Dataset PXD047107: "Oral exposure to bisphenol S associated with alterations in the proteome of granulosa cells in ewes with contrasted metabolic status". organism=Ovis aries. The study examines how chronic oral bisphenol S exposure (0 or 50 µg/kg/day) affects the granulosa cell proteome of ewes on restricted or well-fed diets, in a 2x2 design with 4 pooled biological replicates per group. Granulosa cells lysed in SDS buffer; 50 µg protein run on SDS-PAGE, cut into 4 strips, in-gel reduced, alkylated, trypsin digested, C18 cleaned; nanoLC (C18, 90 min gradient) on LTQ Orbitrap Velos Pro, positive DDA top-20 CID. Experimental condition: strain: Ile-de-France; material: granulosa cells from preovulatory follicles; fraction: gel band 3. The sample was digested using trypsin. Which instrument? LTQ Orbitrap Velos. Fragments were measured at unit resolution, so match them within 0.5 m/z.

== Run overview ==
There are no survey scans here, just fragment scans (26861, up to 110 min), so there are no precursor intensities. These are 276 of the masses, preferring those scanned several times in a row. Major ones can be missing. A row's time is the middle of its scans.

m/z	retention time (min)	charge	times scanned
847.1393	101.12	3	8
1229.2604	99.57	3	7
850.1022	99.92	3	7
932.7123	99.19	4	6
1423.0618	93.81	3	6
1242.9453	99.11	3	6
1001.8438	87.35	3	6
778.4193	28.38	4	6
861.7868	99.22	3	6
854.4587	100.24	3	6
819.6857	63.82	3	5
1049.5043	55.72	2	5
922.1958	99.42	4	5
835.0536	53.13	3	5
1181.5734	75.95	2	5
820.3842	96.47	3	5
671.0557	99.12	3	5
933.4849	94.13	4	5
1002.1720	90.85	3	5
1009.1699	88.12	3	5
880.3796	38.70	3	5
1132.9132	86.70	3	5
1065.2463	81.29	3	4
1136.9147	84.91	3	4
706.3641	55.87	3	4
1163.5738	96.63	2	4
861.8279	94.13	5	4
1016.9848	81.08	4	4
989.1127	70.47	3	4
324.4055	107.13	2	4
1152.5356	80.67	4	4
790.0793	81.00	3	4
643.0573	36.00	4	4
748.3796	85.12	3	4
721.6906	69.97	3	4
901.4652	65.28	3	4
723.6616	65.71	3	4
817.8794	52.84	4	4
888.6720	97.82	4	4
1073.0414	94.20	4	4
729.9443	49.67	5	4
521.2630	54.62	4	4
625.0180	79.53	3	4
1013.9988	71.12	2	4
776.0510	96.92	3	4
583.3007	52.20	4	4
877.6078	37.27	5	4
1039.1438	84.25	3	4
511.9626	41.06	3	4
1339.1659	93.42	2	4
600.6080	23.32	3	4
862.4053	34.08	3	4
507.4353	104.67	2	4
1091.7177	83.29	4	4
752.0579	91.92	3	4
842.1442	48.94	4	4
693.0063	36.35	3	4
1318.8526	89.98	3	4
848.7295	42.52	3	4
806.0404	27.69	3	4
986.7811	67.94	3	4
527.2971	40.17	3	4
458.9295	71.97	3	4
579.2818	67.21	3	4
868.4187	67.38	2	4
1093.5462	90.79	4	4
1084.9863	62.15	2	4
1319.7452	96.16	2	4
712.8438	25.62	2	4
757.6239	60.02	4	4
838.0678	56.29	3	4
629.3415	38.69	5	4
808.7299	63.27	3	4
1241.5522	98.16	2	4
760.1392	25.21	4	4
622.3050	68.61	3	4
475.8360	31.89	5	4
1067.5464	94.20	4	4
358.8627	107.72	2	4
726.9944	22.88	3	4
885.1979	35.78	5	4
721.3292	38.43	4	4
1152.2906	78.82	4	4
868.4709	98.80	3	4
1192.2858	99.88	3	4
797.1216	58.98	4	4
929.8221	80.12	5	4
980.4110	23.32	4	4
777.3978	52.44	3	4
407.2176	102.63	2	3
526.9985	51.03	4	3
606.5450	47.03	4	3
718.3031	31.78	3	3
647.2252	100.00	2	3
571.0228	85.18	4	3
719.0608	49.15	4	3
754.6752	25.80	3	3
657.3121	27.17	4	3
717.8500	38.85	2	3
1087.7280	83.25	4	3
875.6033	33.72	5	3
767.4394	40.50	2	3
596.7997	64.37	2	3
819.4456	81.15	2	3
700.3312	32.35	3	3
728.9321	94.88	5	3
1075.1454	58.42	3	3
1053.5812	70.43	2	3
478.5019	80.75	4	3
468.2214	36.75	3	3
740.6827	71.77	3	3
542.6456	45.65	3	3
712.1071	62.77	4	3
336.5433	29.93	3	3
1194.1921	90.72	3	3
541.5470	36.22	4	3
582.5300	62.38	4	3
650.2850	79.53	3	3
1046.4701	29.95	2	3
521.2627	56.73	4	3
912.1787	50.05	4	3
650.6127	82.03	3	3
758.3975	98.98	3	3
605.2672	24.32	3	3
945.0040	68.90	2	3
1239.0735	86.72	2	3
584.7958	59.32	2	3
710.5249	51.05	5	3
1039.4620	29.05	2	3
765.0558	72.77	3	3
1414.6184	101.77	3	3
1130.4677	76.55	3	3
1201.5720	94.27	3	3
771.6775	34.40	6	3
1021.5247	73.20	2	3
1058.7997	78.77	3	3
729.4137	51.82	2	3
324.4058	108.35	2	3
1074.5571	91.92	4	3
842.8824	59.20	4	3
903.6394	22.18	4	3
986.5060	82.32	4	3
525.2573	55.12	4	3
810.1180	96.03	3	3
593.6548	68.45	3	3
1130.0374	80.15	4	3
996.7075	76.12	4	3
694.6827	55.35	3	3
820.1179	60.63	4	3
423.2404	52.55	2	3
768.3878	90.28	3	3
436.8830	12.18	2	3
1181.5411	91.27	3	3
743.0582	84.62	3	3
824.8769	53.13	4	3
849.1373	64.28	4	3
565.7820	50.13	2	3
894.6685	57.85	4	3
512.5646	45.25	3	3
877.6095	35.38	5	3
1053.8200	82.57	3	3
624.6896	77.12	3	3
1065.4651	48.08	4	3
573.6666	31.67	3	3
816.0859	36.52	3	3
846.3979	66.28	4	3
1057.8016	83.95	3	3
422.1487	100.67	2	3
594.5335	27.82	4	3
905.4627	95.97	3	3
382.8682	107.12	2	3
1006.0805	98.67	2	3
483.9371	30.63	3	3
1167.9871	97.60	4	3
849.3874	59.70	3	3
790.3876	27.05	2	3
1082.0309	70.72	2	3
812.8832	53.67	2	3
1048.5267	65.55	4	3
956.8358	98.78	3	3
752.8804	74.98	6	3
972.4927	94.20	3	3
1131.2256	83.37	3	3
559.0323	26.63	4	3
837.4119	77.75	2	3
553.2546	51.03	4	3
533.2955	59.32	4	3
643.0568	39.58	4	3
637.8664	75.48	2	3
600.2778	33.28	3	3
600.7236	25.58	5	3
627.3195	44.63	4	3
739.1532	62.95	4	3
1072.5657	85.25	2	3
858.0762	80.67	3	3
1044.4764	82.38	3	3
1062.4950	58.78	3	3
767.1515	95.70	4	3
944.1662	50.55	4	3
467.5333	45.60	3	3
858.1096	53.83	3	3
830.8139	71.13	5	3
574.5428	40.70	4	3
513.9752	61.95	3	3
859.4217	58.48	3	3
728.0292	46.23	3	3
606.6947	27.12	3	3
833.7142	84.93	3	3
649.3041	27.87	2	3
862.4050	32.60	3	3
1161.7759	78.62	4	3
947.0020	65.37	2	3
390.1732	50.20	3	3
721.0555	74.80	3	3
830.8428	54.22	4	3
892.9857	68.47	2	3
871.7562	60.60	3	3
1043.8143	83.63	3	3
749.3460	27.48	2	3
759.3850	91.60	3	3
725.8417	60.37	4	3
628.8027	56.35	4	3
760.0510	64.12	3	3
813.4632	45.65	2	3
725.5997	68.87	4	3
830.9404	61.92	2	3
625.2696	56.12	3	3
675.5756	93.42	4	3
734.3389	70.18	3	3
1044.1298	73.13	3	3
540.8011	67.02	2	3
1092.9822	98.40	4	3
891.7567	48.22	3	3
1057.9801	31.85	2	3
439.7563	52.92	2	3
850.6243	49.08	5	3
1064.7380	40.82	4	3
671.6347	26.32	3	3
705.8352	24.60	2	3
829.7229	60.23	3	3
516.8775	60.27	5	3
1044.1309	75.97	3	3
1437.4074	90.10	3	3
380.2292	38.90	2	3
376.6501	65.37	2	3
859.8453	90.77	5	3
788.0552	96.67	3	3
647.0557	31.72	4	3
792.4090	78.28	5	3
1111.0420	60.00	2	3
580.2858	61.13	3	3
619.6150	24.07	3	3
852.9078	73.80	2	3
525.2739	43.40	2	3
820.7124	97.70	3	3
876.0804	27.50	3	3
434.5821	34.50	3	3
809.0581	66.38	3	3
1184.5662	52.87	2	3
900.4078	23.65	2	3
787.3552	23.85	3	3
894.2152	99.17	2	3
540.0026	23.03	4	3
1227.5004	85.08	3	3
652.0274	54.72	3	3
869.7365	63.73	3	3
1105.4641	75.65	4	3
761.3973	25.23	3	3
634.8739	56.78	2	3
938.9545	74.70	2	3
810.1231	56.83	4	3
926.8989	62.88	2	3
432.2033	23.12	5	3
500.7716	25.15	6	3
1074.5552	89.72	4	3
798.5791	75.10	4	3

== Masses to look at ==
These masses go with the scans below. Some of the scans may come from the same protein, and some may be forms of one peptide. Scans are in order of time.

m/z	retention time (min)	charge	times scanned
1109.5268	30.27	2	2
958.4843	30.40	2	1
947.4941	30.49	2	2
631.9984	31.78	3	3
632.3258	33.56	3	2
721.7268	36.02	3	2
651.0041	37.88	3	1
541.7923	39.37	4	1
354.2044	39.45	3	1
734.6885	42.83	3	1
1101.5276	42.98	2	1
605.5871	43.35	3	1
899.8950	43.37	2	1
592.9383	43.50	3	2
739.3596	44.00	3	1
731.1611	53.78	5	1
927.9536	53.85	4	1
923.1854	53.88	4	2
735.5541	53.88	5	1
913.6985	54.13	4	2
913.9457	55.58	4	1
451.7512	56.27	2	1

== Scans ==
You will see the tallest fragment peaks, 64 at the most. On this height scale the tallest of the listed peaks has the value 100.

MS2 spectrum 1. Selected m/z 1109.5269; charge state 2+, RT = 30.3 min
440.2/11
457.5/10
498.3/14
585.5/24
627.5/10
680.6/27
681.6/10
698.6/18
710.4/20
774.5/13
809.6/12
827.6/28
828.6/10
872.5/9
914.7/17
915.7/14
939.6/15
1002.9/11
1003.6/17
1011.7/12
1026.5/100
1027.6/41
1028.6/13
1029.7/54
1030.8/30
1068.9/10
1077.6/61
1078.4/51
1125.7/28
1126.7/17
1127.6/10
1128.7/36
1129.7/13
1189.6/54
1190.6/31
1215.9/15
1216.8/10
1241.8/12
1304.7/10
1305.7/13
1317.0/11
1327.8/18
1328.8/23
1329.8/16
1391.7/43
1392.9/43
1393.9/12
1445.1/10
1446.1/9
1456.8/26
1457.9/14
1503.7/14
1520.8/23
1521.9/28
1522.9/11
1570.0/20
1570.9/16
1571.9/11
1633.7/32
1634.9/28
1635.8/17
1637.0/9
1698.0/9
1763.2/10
Assignment: SKIQKLESDVSTQM[Oxidation]EYC[Carbamidomethyl]R
Confidence: 0.99
Protein: Fibrinogen beta chain (JEQ12_007054, A0A836CUX2)
Assigned peaks:
- b4+, 457.5
- y3+, 498.3
- b5+, 585.5
- y4+, 627.5
- b6-H2O+, 680.6
- b6+, 698.6
- y5+, 774.5
- b7-H2O+, 809.6
- b7+, 827.6
- b7+ 13C, 828.6
- b8+, 914.7
- y7+, 1003.6
- b9-H2O+, 1011.7
- b9+, 1029.7
- b9+ 13C, 1030.8
- b10+, 1128.7
- b10+ 13C, 1129.7
- y9+, 1189.6
- y9+ 13C, 1190.6
- y10+, 1304.7
- y11+, 1391.7
- y11+ 13C, 1392.9
- y12+, 1520.8
- y13+, 1633.7

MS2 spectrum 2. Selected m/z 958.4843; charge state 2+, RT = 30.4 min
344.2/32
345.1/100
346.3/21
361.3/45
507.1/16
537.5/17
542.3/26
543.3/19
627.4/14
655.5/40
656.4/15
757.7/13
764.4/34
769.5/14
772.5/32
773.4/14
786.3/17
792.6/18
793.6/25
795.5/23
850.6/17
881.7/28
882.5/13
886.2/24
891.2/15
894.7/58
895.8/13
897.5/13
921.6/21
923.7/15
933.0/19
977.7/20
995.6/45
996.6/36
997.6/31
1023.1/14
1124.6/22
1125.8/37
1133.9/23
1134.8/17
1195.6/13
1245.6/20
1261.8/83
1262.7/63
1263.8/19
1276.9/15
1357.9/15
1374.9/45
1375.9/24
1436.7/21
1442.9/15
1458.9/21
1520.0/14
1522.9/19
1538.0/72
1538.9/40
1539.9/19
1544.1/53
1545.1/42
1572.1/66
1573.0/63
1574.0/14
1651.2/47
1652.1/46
Assignment: no peptide assigned

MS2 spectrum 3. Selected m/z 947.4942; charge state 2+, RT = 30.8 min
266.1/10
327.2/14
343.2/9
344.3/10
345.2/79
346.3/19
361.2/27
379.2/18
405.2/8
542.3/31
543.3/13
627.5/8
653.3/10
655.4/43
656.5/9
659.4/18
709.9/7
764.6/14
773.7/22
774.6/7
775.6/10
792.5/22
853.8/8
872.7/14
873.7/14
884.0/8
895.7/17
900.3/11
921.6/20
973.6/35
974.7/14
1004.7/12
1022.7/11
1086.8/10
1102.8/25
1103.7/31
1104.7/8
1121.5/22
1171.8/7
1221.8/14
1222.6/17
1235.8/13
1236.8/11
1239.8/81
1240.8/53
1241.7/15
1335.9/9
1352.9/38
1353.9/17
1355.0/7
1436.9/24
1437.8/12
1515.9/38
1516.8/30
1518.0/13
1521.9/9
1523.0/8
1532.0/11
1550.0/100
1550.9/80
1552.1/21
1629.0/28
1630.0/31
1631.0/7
Assignment: HQLYIHETVNSNIPTK
Confidence: 0.99
Protein: Fibrinogen beta chain (JEQ12_007054, A0A836CUX2)
Assigned peaks:
- b2+, 266.1
- y3+, 345.2
- b3-H2O+, 361.2
- b3+, 379.2
- b4+, 542.3
- b4+ 13C, 543.3
- a5+, 627.5
- b5+, 655.4
- b5+ 13C, 656.5
- y6+, 659.4
- b12-H2O++, 709.9
- a6+, 764.6
- y7+, 773.7
- b6-NH3+ or b13++, 775.6
- b6+, 792.5
- y8+, 872.7
- b7+, 921.6
- y9+, 973.6
- y9+ 13C, 974.7
- b8-H2O+, 1004.7
- b8+, 1022.7
- y10+, 1102.8
- b9-H2O+, 1103.7
- b9-H2O+ 13C, 1104.7
- b9+, 1121.5
- y11-H2O+, 1221.8
- y11-NH3+, 1222.6
- b10+, 1235.8
- b10+ 13C, 1236.8
- y11+, 1239.8
- y11+ 13C, 1240.8
- y12-NH3+, 1335.9
- y12+, 1352.9
- y12+ 13C, 1353.9
- b12+, 1436.9
- b12+ 13C, 1437.8
- y13+, 1515.9
- y13+ 13C, 1516.8
- a13+, 1521.9
- b13-H2O+, 1532.0
- b13+, 1550.0
- b13+ 13C, 1550.9
- y14+ or b14-H2O+, 1629.0

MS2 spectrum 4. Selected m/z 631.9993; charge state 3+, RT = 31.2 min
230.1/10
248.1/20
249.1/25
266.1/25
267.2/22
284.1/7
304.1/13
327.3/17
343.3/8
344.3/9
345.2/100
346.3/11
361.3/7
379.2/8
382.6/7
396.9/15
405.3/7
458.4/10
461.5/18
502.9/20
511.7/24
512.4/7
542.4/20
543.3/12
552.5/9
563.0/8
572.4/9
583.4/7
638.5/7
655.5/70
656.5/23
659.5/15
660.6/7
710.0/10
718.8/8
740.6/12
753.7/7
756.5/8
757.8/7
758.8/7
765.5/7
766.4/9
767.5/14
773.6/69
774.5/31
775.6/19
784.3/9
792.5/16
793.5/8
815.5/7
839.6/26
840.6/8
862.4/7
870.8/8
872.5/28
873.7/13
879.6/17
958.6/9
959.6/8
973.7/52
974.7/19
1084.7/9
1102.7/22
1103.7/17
Same neutral mass as scan 3, in a different charge state and at about the same time. Shared peaks include that scan's b5+, b6+, y3+, y6+, y7+, y8+, y9+ and y10+.
Assignment: HQLYIHETVNSNIPTK
Confidence: 0.99
Protein: Fibrinogen beta chain (JEQ12_007054, A0A836CUX2)
Assigned peaks:
- y2+, 248.1
- b2-NH3+, 249.1
- b2+, 266.1
- y3-H2O+, 327.3
- y3+, 345.2
- b3-H2O+, 361.3
- b3+, 379.2
- b6++, 396.9
- y4+, 458.4
- b7++, 461.5
- b8-H2O++, 502.9
- b4+, 542.4
- y5+, 572.4
- b5-NH3+, 638.5
- b5+, 655.5
- b5+ 13C, 656.5
- y6+, 659.5
- y6+ 13C, 660.6
- b12-H2O++, 710.0
- b12++, 718.8
- y7-NH3+, 756.5
- b13-H2O++, 766.4
- y7+, 773.6
- y7+ 13C, 774.5
- b6+, 792.5
- b6+ 13C, 793.5
- y8+, 872.5
- y8+ 13C, 873.7
- y9+, 973.7
- y9+ 13C, 974.7
- y10+, 1102.7
- y10+ 13C, 1103.7

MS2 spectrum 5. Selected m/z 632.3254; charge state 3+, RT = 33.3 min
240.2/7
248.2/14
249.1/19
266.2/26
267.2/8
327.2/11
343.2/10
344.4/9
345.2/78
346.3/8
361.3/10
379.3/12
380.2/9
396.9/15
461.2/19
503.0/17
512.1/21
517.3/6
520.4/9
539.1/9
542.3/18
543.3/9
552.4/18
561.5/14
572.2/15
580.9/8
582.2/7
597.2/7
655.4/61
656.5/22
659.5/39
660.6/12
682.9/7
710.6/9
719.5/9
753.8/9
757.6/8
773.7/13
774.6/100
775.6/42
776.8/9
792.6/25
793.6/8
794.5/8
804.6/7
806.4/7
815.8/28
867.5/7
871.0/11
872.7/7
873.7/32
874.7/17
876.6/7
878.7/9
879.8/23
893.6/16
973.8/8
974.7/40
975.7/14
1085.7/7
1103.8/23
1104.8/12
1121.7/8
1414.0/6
Against scan 4, this peptide measures about 0.98 Da heavier. The peaks in common include scan 4's b4+, b5+, b6+, b6++, b7++, y3+, y5+ and y6+.
Assignment: HQLYIHETVN[Deamidated]SNIPTK
Confidence: 0.95
Protein: Fibrinogen beta chain (JEQ12_007054, A0A836CUX2)
Assigned peaks:
- y2+ or b2-H2O+, 248.2
- b2+, 266.2
- y3+, 345.2
- b3-H2O+, 361.3
- b3+, 379.3
- b6++, 396.9
- b7++, 461.2
- b8-H2O++, 503.0
- b8++, 512.1
- b4+, 542.3
- y10++ or b9-H2O++, 552.4
- b9++, 561.5
- y5+, 572.2
- b5+, 655.4
- b5+ 13C, 656.5
- y6+, 659.5
- y6+ 13C, 660.6
- b12-H2O++, 710.6
- b12++, 719.5
- y7-NH3+, 757.6
- y7+, 774.6
- y7+ 13C, 775.6
- b6+, 792.6
- b6+ 13C, 793.6
- y14-H2O++, 806.4
- y14++ or b14-H2O++, 815.8
- y8+, 873.7
- y8+ 13C, 874.7
- y15++, 879.8
- a7+, 893.6
- y9+, 974.7
- y9+ 13C, 975.7
- y10-H2O+, 1085.7
- y10+, 1103.8
- y10+ 13C, 1104.8
- b9+, 1121.7

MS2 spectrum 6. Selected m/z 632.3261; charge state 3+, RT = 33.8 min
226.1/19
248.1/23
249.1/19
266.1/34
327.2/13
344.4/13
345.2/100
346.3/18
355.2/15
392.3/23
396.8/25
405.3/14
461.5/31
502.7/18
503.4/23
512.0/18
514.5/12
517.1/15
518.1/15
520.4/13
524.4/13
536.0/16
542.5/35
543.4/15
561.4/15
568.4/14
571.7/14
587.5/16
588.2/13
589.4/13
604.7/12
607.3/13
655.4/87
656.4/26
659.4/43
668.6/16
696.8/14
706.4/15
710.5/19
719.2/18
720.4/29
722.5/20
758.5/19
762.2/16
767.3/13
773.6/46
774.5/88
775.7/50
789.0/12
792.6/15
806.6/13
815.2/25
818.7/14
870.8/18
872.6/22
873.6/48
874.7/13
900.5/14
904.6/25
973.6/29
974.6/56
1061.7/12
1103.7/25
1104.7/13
The same precursor as scan 5. Shared peaks include that scan's b8++, b9++, y3+, y6+, y7+, y8+, y9+ and y10+.
Assignment: HQLYIHETVN[Deamidated]SNIPTK
Confidence: 0.95
Protein: Fibrinogen beta chain (JEQ12_007054, A0A836CUX2)
Assigned peaks:
- y2+ or b2-H2O+, 248.1
- b2+, 266.1
- y3-H2O+, 327.2
- y3+, 345.2
- b6++, 396.8
- b7++, 461.5
- b8++, 512.0
- b4-H2O+, 524.4
- b4+, 542.5
- b4+ 13C, 543.4
- b9++, 561.4
- b5+, 655.4
- b5+ 13C, 656.4
- y6+, 659.4
- y7+, 774.5
- y7+ 13C, 775.7
- b6+, 792.6
- y8+, 873.6
- y8+ 13C, 874.7
- b7-NH3+, 904.6
- y9+, 974.6
- y10+, 1103.7
- y10+ 13C, 1104.7

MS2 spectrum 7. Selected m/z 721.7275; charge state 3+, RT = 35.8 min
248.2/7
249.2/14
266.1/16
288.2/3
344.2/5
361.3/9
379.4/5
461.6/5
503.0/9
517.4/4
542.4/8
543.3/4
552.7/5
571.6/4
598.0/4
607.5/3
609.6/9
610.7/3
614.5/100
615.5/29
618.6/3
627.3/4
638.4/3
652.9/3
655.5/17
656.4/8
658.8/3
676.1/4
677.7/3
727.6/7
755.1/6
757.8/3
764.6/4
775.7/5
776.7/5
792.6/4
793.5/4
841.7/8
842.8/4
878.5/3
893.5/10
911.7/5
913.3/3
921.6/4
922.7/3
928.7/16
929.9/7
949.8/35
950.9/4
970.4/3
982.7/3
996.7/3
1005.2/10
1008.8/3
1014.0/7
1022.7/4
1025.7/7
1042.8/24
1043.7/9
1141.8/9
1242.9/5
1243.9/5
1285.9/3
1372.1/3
Relative to scan 4, this peptide measures about 269.18 Da heavier. Shared peaks include scan 4's b3+, b4+, b5+ and b6+. Shifted by that mass: that scan's y2+ to 517.4 (y4+ here), y3+ to 614.5 (y5+ here), y4+ to 727.6 (y6+ here), y5+ to 841.7 (y7+ here), y6+ to 928.7 (y8+ here).
Assignment: HQLYIHETVNSNIPTKLR
Confidence: 0.99
Protein: Fibrinogen beta chain (JEQ12_007054, A0A836CUX2)
Assigned peaks:
- b2-H2O+, 248.2
- b2-NH3+, 249.2
- b3-H2O+, 361.3
- b3+, 379.4
- b8-H2O++, 503.0
- y4+, 517.4
- b4+, 542.4
- y10++, 571.6
- b10-H2O++, 609.6
- y5+, 614.5
- y5+ 13C, 615.5
- b10++, 618.6
- b5-NH3+, 638.4
- b5+, 655.5
- b5+ 13C, 656.4
- y6+, 727.6
- y13++, 755.1
- a6+, 764.6
- b13++, 775.7
- b6+, 792.6
- y7+, 841.7
- y7+ 13C, 842.8
- y15++, 893.5
- y8-NH3+, 911.7
- b7+, 921.6
- y8+, 928.7
- y8+ 13C, 929.9
- y16++, 949.8
- b8+, 1022.7
- y9-NH3+, 1025.7
- y9+, 1042.8
- y9+ 13C, 1043.7
- y10+, 1141.8
- y11+, 1242.9
- y11+ 13C, 1243.9

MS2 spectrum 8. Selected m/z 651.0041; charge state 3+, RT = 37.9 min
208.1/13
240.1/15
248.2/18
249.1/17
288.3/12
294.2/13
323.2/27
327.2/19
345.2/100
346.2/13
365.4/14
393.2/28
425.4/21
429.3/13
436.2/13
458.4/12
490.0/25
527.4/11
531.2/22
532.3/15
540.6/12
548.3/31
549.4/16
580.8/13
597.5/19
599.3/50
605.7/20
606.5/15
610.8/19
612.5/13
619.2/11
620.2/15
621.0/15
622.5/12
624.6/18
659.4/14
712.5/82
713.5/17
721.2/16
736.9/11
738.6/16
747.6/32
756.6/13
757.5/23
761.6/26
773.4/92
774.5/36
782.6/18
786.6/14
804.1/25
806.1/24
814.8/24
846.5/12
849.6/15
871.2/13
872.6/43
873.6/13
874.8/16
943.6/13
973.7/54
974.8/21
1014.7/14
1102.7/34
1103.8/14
Compared with scan 4, the neutral mass is about 57.01 Da heavier. Shared peaks include that scan's y2+, y3+, y4+, y6+, y7+, y8+, y9+ and y10+. Shifted by that mass: scan 4's b2+ to 323.2, b3+ to 436.2, b4+ to 599.3, b5+ to 712.5, b6+ to 849.6.
Assignment: [Carbamidomethyl]-HQLYIHETVNSNIPTK
Confidence: 0.55
Next best: H[Carbamidomethyl]QLYIHETVNSNIPTK 0.20
Protein: Fibrinogen beta chain (JEQ12_007054, A0A836CUX2), if the peptide is right
Assigned peaks, taking the likeliest candidate:
- y2+, 248.2
- b2+, 323.2
- y3-H2O+, 327.2
- y3+, 345.2
- b6++, 425.4
- b3+, 436.2
- y4+, 458.4
- b7++, 490.0
- b8++, 540.6
- b4+, 599.3
- y6+, 659.4
- b5+, 712.5
- b5+ 13C, 713.5
- b12++, 747.6
- y7+, 773.4
- y7+ 13C, 774.5
- b13++, 804.1
- y14++, 814.8
- b6+, 849.6
- y8+, 872.6
- y8+ 13C, 873.6
- y9+, 973.7
- y9+ 13C, 974.8
- y10+, 1102.7
- y10+ 13C, 1103.8

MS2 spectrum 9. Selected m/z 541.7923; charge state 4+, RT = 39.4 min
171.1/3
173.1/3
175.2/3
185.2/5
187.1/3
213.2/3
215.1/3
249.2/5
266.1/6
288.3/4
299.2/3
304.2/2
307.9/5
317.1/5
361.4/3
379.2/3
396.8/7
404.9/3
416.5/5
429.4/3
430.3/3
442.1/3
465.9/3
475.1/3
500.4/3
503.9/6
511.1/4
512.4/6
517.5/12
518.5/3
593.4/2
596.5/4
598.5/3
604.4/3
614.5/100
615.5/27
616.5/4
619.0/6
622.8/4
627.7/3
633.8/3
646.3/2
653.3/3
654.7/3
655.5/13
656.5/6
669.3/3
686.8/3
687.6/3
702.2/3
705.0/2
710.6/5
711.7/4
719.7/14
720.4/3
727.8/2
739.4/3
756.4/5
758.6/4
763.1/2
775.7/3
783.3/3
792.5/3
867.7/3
Relative to scan 7, this peptide measures about 0.98 Da heavier. The peaks in common include scan 7's b3+, b5+, b6+, y4+ and y5+.
Assignment: HQLYIHETVN[Deamidated]SNIPTKLR
Confidence: 0.60
Next best: HQLYIHETVNSN[Deamidated]IPTKLR 0.20
Protein: Fibrinogen beta chain (JEQ12_007054, A0A836CUX2)
Assigned peaks, taking the likeliest candidate:
- y1+, 175.2
- b2-NH3+, 249.2
- b2+, 266.1
- y2+, 288.3
- b3+, 379.2
- y3+, 416.5
- y4-NH3+, 500.4
- y4+, 517.5
- y4+ 13C, 518.5
- y5-H2O+, 596.5
- y5+, 614.5
- y5+ 13C, 615.5
- b5+, 655.5
- b5+ 13C, 656.5
- b12++, 719.7
- b6+, 792.5

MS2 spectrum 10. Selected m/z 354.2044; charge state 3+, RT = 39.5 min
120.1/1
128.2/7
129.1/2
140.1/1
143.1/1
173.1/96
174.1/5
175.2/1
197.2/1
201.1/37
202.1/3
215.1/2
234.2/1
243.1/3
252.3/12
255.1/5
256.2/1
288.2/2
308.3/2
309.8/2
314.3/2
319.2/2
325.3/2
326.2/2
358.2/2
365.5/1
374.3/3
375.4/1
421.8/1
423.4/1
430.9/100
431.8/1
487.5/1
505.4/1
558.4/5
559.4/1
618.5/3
Assignment: SILEDLRSK
Confidence: 0.99
Protein: Fibrinogen beta chain (JEQ12_007054, A0A836CUX2)
Assigned peaks:
- a2+, 173.1
- b2+, 201.1
- y4++, 252.3
- y5++, 309.8
- b3+, 314.3
- y6++, 374.3
- y7++, 430.9
- b5+, 558.4
- b5+ 13C, 559.4
- y5+, 618.5

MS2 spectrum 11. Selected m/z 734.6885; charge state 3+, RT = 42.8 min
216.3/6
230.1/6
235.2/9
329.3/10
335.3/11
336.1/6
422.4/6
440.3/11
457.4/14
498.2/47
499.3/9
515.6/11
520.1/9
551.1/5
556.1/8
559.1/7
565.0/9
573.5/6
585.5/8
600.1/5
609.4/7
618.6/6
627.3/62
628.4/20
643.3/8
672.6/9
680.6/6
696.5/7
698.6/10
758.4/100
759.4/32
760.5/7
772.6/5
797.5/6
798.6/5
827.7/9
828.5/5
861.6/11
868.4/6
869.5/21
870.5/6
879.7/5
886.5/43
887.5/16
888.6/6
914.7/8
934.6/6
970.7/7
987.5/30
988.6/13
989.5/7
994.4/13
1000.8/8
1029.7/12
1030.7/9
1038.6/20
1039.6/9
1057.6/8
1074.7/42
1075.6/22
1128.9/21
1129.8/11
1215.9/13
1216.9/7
Compared with scan 1, the neutral mass is about 16.00 Da lighter. Recurring here: scan 1's b4+, b5+, b6+, b7+, b8+, b9+, y3+ and y4+. Shifted by that mass: scan 1's y5+ to 758.4, y7+ to 987.5.
Assignment: SKIQKLESDVSTQMEYC[Carbamidomethyl]R
Confidence: 0.99
Protein: Fibrinogen beta chain (JEQ12_007054, A0A836CUX2)
Assigned peaks:
- b2+, 216.3
- b3+, 329.3
- y2+, 335.3
- b4+, 457.4
- y3+, 498.2
- y3+ 13C, 499.3
- b9++, 515.6
- b10-H2O++, 556.1
- b10++, 565.0
- b5+, 585.5
- y4-H2O+, 609.4
- y4+, 627.3
- y4+ 13C, 628.4
- b6-H2O+, 680.6
- b6+, 698.6
- y5+, 758.4
- y5+ 13C, 759.4
- b7+, 827.7
- b7+ 13C, 828.5
- y6-H2O+, 868.4
- y6-NH3+, 869.5
- y6-NH3+ 13C, 870.5
- y6+, 886.5
- y6+ 13C, 887.5
- b8+, 914.7
- b16++, 934.6
- y7+, 987.5
- y7+ 13C, 988.6
- y16++, 994.4
- b9+, 1029.7
- b9+ 13C, 1030.7
- y8+, 1074.7
- y8+ 13C, 1075.6
- b11+, 1215.9
- b11+ 13C, 1216.9

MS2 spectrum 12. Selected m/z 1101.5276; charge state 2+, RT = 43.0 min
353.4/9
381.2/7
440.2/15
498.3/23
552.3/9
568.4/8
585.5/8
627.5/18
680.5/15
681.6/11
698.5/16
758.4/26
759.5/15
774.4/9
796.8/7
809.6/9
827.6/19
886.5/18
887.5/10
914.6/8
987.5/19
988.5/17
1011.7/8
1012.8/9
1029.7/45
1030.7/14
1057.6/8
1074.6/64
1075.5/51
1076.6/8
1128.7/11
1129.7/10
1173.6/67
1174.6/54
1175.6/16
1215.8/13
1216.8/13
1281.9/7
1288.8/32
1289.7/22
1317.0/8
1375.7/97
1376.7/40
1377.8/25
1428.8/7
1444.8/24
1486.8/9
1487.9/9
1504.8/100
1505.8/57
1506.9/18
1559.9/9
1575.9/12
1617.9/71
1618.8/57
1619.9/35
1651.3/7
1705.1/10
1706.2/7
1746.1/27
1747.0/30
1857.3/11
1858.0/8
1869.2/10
The same neutral mass as scan 11, in a different charge state and at about the same time. Shared peaks include that scan's b9+, b11+, y3+, y4+, y5+, y6+, y7+ and y8+.
Assignment: SKIQKLESDVSTQMEYC[Carbamidomethyl]R
Confidence: 0.99
Protein: Fibrinogen beta chain (JEQ12_007054, A0A836CUX2)
Assigned peaks:
- b4-NH3+, 440.2
- y3+, 498.3
- b5-NH3+, 568.4
- b5+, 585.5
- y4+, 627.5
- b6-H2O+, 680.5
- b6+, 698.5
- y5+, 758.4
- y5+ 13C, 759.5
- b7-H2O+ or y13++, 809.6
- b7+, 827.6
- y6+, 886.5
- y6+ 13C, 887.5
- b8+, 914.6
- y7+, 987.5
- b9-H2O+, 1011.7
- b9+, 1029.7
- b9+ 13C, 1030.7
- y8-NH3+, 1057.6
- y8+, 1074.6
- y8+ 13C, 1075.5
- b10+, 1128.7
- b10+ 13C, 1129.7
- y9+, 1173.6
- y9+ 13C, 1174.6
- b11+, 1215.8
- y10+, 1288.8
- y10+ 13C, 1289.7
- b12+, 1317.0
- y11+, 1375.7
- y11+ 13C, 1376.7
- b13+, 1444.8
- y12-H2O+, 1486.8
- y12-H2O+ 13C, 1487.9
- y12+, 1504.8
- y12+ 13C, 1505.8
- b14+, 1575.9
- y13+, 1617.9
- y13+ 13C, 1618.8
- b15+, 1705.1
- b15+ 13C, 1706.2
- y14+, 1746.1
- y14+ 13C, 1747.0

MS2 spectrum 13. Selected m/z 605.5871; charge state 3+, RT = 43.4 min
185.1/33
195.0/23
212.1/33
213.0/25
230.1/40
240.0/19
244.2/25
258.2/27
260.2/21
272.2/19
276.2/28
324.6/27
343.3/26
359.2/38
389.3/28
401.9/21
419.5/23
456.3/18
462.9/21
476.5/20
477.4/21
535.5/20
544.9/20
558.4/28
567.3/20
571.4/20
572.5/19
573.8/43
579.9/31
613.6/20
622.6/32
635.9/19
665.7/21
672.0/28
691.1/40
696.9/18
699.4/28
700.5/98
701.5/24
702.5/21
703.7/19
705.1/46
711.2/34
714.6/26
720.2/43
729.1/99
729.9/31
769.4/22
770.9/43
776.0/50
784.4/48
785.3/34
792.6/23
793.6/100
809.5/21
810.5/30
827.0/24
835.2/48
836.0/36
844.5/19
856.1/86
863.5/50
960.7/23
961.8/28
Assignment: DNENVVNEYSSHLEK plus a calcium ion in place of two protons (+37.947 Da), site not determined
Confidence: 0.90
Protein: Fibrinogen beta chain (JEQ12_007054, A0A836CUX2)
Assigned peaks:
- b2+, 230.1
- y2-H2O+, 258.2
- y2+, 276.2
- b3+, 359.2
- y3+, 389.3
- b9++, 558.4
- y10++, 622.6
- y11++, 672.0
- y6+, 700.5
- y6+ 13C, 701.5
- y12++, 729.1
- y13++, 793.6
- b14++, 835.2
- y7+, 863.5

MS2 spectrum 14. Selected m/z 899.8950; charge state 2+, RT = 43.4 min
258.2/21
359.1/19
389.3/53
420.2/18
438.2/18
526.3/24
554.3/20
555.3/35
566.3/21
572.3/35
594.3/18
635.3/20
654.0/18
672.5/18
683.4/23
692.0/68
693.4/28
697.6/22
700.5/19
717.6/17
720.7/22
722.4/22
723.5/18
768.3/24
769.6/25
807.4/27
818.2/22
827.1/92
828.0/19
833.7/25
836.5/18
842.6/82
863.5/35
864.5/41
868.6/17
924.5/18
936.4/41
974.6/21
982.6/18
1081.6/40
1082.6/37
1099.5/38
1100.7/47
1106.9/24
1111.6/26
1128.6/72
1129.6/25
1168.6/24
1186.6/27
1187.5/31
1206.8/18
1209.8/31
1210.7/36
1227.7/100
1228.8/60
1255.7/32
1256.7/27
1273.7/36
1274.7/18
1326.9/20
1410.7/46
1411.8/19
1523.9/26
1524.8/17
Assignment: no peptide assigned

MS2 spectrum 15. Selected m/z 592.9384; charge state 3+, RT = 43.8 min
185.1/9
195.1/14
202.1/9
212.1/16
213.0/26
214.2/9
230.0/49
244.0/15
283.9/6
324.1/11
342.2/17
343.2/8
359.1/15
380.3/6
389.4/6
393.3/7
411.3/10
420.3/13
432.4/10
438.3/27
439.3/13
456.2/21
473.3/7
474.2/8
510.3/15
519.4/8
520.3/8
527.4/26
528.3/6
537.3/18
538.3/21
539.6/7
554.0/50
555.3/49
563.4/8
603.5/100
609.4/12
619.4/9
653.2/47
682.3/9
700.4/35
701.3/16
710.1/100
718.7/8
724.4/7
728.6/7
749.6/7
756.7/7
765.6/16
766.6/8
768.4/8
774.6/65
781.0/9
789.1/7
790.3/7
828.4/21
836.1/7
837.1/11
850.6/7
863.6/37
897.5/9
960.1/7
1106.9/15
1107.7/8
Relative to scan 13, the neutral mass is about 37.95 Da lighter. Shared peaks include scan 13's b2+, b3+, y3+, y6+ and y7+. Shifted by that mass, divided by the ion's charge: scan 13's y10++ to 603.5, y11++ to 653.2, y12++ to 710.1, y13++ to 774.6.
Assignment: DNENVVNEYSSHLEK
Confidence: 0.99
Protein: Fibrinogen beta chain (JEQ12_007054, A0A836CUX2)
Assigned peaks:
- y3++, 195.1
- a2+, 202.1
- b2-H2O+, 212.1
- b2-NH3+, 213.0
- b2+, 230.0
- b3+, 359.1
- y3+, 389.4
- b7++, 393.3
- y7++, 432.4
- b4-NH3+, 456.2
- b4+, 473.3
- y9++, 554.0
- y10++, 603.5
- y11++, 653.2
- y6-H2O+, 682.3
- y6+, 700.4
- y6+ 13C, 701.3
- y12++, 710.1
- y13-H2O++, 765.6
- b7-NH3+, 768.4
- y13++, 774.6
- y7+, 863.6

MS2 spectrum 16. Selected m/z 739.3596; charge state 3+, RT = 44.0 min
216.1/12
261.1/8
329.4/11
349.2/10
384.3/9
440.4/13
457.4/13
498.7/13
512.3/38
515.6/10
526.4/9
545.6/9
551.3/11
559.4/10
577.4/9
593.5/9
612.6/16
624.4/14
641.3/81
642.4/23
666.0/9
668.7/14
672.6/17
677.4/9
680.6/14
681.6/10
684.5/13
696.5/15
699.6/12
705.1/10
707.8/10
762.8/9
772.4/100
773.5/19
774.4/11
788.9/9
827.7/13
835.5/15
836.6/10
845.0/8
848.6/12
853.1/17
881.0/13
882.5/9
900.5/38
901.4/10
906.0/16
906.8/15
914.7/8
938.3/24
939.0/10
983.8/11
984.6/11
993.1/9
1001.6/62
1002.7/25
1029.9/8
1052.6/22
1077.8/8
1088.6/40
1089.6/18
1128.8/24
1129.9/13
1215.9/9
Relative to scan 11, this peptide measures about 14.01 Da heavier. Shared peaks include scan 11's b3+, b4+, b7+, b8+, b9++ and b11+. Shifted by that mass: that scan's y2+ to 349.2, y3+ to 512.3, y4+ to 641.3, y5+ to 772.4, y6+ to 900.5.
Assignment: SKIQKLESDVSTQMEYC[Carbamidomethyl]R[Methyl]
Confidence: 0.80
Next best: SKIQKLESDVSTQME[Methyl]YC[Carbamidomethyl]R 0.10
Protein: Fibrinogen beta chain (JEQ12_007054, A0A836CUX2)
Assigned peaks, taking the likeliest candidate:
- b3+, 329.4
- y2+, 349.2
- b4-NH3+, 440.4
- b4+, 457.4
- y3+, 512.3
- b9++, 515.6
- y4+, 641.3
- y4+ 13C, 642.4
- y5+, 772.4
- y5+ 13C, 773.5
- b7+, 827.7
- b15++, 853.1
- y6+, 900.5
- y6+ 13C, 901.4
- b8+, 914.7
- y8+, 1088.6
- y8+ 13C, 1089.6
- b10+, 1128.8
- b10+ 13C, 1129.9
- b11+, 1215.9

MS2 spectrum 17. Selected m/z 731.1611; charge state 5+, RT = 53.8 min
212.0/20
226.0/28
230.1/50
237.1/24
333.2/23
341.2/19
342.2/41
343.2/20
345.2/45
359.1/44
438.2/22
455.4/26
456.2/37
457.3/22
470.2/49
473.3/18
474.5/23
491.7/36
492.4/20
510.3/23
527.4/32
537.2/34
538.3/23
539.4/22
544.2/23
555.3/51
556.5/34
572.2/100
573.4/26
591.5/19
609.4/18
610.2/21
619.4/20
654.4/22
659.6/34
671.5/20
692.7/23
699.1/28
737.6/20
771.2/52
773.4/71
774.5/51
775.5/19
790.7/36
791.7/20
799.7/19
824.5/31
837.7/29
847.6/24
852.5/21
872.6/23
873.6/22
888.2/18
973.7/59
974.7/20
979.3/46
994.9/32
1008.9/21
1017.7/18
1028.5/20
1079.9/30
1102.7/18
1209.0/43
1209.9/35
Compared with scan 4, this peptide measures about 1757.79 Da heavier. Recurring here: that scan's y3+, y7+, y8+, y9+ and y10+.
Assignment: DNENVVNEYSSHLEKHQLYIHETVNSNIPTK
Confidence: 0.90
Protein: Fibrinogen beta chain (JEQ12_007054, A0A836CUX2)
Assigned peaks:
- b2-H2O+, 212.0
- b2+, 230.1
- b3-H2O+, 341.2
- y3+, 345.2
- b3+, 359.1
- y5-NH3+ or b5-NH3+, 555.3
- b5+, 572.2
- b5+ 13C, 573.4
- y7+, 773.4
- y8+, 872.6
- y9+, 973.7
- y9+ 13C, 974.7
- y25+++, 994.9
- y10+, 1102.7

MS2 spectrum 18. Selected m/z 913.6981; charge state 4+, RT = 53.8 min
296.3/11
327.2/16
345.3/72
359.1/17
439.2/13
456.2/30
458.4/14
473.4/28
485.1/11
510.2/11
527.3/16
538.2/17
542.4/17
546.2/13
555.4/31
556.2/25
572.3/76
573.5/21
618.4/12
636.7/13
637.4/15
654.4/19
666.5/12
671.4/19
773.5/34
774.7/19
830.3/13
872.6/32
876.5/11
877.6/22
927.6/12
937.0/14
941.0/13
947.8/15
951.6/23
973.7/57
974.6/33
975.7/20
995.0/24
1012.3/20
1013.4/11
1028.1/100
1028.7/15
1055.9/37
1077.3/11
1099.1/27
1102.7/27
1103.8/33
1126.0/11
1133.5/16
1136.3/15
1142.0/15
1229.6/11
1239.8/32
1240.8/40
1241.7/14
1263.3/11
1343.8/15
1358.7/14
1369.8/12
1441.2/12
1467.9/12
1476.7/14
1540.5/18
Same neutral mass as scan 17, at another charge and at about the same time. The peaks in common include scan 17's b3+, y3+, y7+, y8+, y9+ and y10+.
Assignment: DNENVVNEYSSHLEKHQLYIHETVNSNIPTK
Confidence: 0.99
Protein: Fibrinogen beta chain (JEQ12_007054, A0A836CUX2)
Assigned peaks:
- y3+, 345.3
- b3+, 359.1
- y4+, 458.4
- b4+, 473.4
- y5-NH3+ or b5-NH3+, 555.4
- b5+ or y5+, 572.3
- b6-NH3+, 654.4
- b6+, 671.4
- y7+, 773.5
- y7+ 13C, 774.7
- y21+++, 830.3
- y8+, 872.6
- y16++, 947.8
- y9+, 973.7
- y9+ 13C, 974.6
- y10+, 1102.7
- y11+, 1239.8
- y23++, 1369.8

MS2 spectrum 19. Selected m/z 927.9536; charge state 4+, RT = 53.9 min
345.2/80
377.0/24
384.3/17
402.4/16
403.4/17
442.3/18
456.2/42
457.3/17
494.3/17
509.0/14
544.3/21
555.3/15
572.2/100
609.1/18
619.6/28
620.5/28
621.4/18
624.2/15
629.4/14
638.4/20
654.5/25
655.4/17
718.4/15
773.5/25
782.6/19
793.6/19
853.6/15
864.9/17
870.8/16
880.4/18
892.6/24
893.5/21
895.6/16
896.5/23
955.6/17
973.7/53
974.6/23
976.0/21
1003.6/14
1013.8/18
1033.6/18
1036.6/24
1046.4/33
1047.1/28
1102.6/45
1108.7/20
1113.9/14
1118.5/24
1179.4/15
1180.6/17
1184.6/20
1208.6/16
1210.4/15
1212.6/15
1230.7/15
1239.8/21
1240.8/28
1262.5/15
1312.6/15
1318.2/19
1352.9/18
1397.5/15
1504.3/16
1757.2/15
Assignment: unknown

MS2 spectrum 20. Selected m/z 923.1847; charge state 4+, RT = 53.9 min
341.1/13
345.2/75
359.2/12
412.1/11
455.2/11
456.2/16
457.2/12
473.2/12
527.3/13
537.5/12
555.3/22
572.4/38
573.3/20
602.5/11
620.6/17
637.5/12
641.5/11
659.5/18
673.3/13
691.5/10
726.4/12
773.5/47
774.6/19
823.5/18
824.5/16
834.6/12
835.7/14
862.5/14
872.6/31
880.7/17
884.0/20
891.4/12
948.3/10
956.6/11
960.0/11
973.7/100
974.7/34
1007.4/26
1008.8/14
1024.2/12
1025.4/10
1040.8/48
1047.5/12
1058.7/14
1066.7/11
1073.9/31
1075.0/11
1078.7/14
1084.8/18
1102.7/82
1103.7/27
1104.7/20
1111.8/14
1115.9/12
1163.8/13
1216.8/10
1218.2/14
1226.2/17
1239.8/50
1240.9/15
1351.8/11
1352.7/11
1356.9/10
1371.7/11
Assignment: DNENVVNEYSSHLEKHQLYIHETVNSNIPTK with a calcium ion in place of two protons (+37.947 Da); the site is not settled
Confidence: 0.40
Protein: Fibrinogen beta chain (JEQ12_007054, A0A836CUX2), if the peptide is right
Assigned peaks:
- y3+, 345.2
- b3+, 359.2
- b4-NH3+, 456.2
- b4+, 473.2
- b5-NH3+ or y5-NH3+, 555.3
- b5+ or y5+, 572.4
- y11++, 620.6
- y6-H2O+, 641.5
- y6+, 659.5
- y7+, 773.5
- y7+ 13C, 774.6
- y8+, 872.6
- y9-NH3+, 956.6
- y9+, 973.7
- y9+ 13C, 974.7
- y10+, 1102.7
- y10+ 13C, 1103.7
- b20++, 1226.2
- y11+, 1239.8
- y11+ 13C, 1240.9

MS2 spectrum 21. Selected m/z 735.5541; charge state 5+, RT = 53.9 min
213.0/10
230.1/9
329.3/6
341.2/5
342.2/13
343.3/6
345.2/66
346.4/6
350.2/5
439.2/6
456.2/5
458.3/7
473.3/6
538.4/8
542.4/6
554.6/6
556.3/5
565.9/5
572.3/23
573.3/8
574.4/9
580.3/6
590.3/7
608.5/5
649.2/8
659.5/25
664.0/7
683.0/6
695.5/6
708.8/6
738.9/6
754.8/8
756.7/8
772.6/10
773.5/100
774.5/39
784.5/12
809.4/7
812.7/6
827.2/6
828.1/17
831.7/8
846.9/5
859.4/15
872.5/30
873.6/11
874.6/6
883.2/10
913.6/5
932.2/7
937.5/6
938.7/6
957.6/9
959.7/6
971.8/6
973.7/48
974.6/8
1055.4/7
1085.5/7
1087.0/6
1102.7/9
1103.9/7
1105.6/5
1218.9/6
Against scan 17, this peptide measures about 21.96 Da heavier. Shared peaks include that scan's b2+, y3+, y7+, y8+, y9+ and y10+.
Assignment: DNENVVNEYSSHLEKHQLYIHETVNSNIPTK with a sodium ion in place of a proton (+21.982 Da); the site is not settled
Confidence: 0.90
Protein: Fibrinogen beta chain (JEQ12_007054, A0A836CUX2)
Assigned peaks:
- b2-NH3+, 213.0
- b2+, 230.1
- b3-H2O+, 341.2
- b3-NH3+, 342.2
- y3+, 345.2
- b4-NH3+, 456.2
- y4+, 458.3
- b4+, 473.3
- y5+ or b5+, 572.3
- y6+, 659.5
- y7+, 773.5
- y7+ 13C, 774.5
- y8+, 872.5
- y8+ 13C, 873.6
- b16++, 959.7
- y9+, 973.7
- y9+ 13C, 974.6
- y10+, 1102.7
- y10+ 13C, 1103.9

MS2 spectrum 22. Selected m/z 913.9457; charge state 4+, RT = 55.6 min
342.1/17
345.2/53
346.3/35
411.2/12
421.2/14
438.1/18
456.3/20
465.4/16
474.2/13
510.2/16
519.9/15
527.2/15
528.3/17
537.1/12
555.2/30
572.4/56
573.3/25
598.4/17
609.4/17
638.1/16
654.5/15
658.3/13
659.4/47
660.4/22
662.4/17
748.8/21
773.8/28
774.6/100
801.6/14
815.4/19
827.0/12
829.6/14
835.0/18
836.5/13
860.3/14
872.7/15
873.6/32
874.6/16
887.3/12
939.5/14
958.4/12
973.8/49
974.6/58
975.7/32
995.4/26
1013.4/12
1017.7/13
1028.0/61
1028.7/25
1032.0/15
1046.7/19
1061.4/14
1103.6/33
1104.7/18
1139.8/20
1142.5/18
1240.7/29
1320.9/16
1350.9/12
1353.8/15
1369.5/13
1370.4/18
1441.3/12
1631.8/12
Assignment: DNENVVNEYSSHLEKHQLYIHETVNSN[Deamidated]IPTK
Confidence: 0.45
Next best: DNEN[Deamidated]VVNEYSSHLEKHQLYIHETVNSNIPTK 0.20; DN[Deamidated]ENVVNEYSSHLEKHQLYIHETVNSNIPTK 0.10; DNENVVNEYSSHLEKHQLYIHETVN[Deamidated]SNIPTK 0.05
Protein: Fibrinogen beta chain (JEQ12_007054, A0A836CUX2)
Assigned peaks, taking the likeliest candidate:
- b3-NH3+, 342.1
- y3+, 345.2
- b4-NH3+, 456.3
- b5+, 572.4
- y7+, 774.6
- y8+, 873.6
- y8+ 13C, 874.6
- y9+, 974.6
- y9+ 13C, 975.7
- y26+++ or b26+++, 1028.0
- y10+, 1103.6
- y10+ 13C, 1104.7
- y11+, 1240.7
- y12+, 1353.8
- y23++, 1370.4

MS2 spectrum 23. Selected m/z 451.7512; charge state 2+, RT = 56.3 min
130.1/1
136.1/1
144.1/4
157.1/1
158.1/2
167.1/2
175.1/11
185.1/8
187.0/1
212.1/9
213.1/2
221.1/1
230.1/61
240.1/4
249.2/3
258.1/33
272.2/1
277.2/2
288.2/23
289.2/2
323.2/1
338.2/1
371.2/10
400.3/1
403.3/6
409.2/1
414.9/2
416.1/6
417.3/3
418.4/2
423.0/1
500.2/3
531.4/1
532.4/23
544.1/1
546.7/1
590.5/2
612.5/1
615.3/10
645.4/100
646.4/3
Assignment: [Carbamidomethyl]-SILEDLR
Confidence: 0.70
Protein: Fibrinogen beta chain (JEQ12_007054, A0A836CUX2), if the peptide is right
Assigned peaks:
- y1+, 175.1
- a2+, 230.1
- b2-H2O+, 240.1
- b2+, 258.1
- y2+, 288.2
- b3+, 371.2
- y3+, 403.3
- b4+, 500.2
- y4+, 532.4
- b5+, 615.3
- y5+, 645.4
- y5+ 13C, 646.4

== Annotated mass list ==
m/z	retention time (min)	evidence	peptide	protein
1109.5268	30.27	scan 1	SKIQKLESDVSTQM[Oxidation]EYC[Carbamidomethyl]R	Fibrinogen beta chain (A0A836CUX2)
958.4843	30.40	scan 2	unknown	-
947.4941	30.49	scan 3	HQLYIHETVNSNIPTK	Fibrinogen beta chain (A0A836CUX2)
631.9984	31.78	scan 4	HQLYIHETVNSNIPTK	Fibrinogen beta chain (A0A836CUX2)
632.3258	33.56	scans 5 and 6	HQLYIHETVN[Deamidated]SNIPTK	Fibrinogen beta chain (A0A836CUX2)
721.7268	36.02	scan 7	HQLYIHETVNSNIPTKLR	Fibrinogen beta chain (A0A836CUX2)
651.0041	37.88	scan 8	[Carbamidomethyl]-HQLYIHETVNSNIPTK (uncertain)	Fibrinogen beta chain (A0A836CUX2), if the peptide is right
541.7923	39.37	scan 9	HQLYIHETVN[Deamidated]SNIPTKLR (site uncertain)	Fibrinogen beta chain (A0A836CUX2)
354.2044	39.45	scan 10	SILEDLRSK	Fibrinogen beta chain (A0A836CUX2)
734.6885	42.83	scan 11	SKIQKLESDVSTQMEYC[Carbamidomethyl]R	Fibrinogen beta chain (A0A836CUX2)
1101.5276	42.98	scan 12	SKIQKLESDVSTQMEYC[Carbamidomethyl]R	Fibrinogen beta chain (A0A836CUX2)
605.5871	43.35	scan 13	DNENVVNEYSSHLEK + a calcium ion in place of two protons (+37.947 Da) (site open)	Fibrinogen beta chain (A0A836CUX2)
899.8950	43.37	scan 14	unknown	-
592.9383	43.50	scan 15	DNENVVNEYSSHLEK	Fibrinogen beta chain (A0A836CUX2)
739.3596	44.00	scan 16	SKIQKLESDVSTQMEYC[Carbamidomethyl]R[Methyl] (site uncertain)	Fibrinogen beta chain (A0A836CUX2)
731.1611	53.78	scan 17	DNENVVNEYSSHLEKHQLYIHETVNSNIPTK	Fibrinogen beta chain (A0A836CUX2)
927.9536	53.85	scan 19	unknown	-
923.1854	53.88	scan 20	DNENVVNEYSSHLEKHQLYIHETVNSNIPTK with a calcium ion in place of two protons (+37.947 Da) (unlocalised) (only a guess)	Fibrinogen beta chain (A0A836CUX2), if the peptide is right
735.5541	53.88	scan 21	DNENVVNEYSSHLEKHQLYIHETVNSNIPTK, carrying a sodium ion in place of a proton (+21.982 Da) at an undetermined site	Fibrinogen beta chain (A0A836CUX2)
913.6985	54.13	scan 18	DNENVVNEYSSHLEKHQLYIHETVNSNIPTK	Fibrinogen beta chain (A0A836CUX2)
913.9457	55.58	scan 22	DNENVVNEYSSHLEKHQLYIHETVNSN[Deamidated]IPTK (site uncertain)	Fibrinogen beta chain (A0A836CUX2)
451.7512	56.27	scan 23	[Carbamidomethyl]-SILEDLR (uncertain)	Fibrinogen beta chain (A0A836CUX2), if the peptide is right

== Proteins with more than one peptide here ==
- Scans 1, 3, 4, 5, 6, 7, 9, 10, 11, 12, 13, 15, 16, 17, 18, 21 and 22: 6 peptides of Fibrinogen beta chain (JEQ12_007054, A0A836CUX2). These scans cover residues 167-199 and 203-227 of its 494 residues. Scans 8, 20 and 23 may belong here too.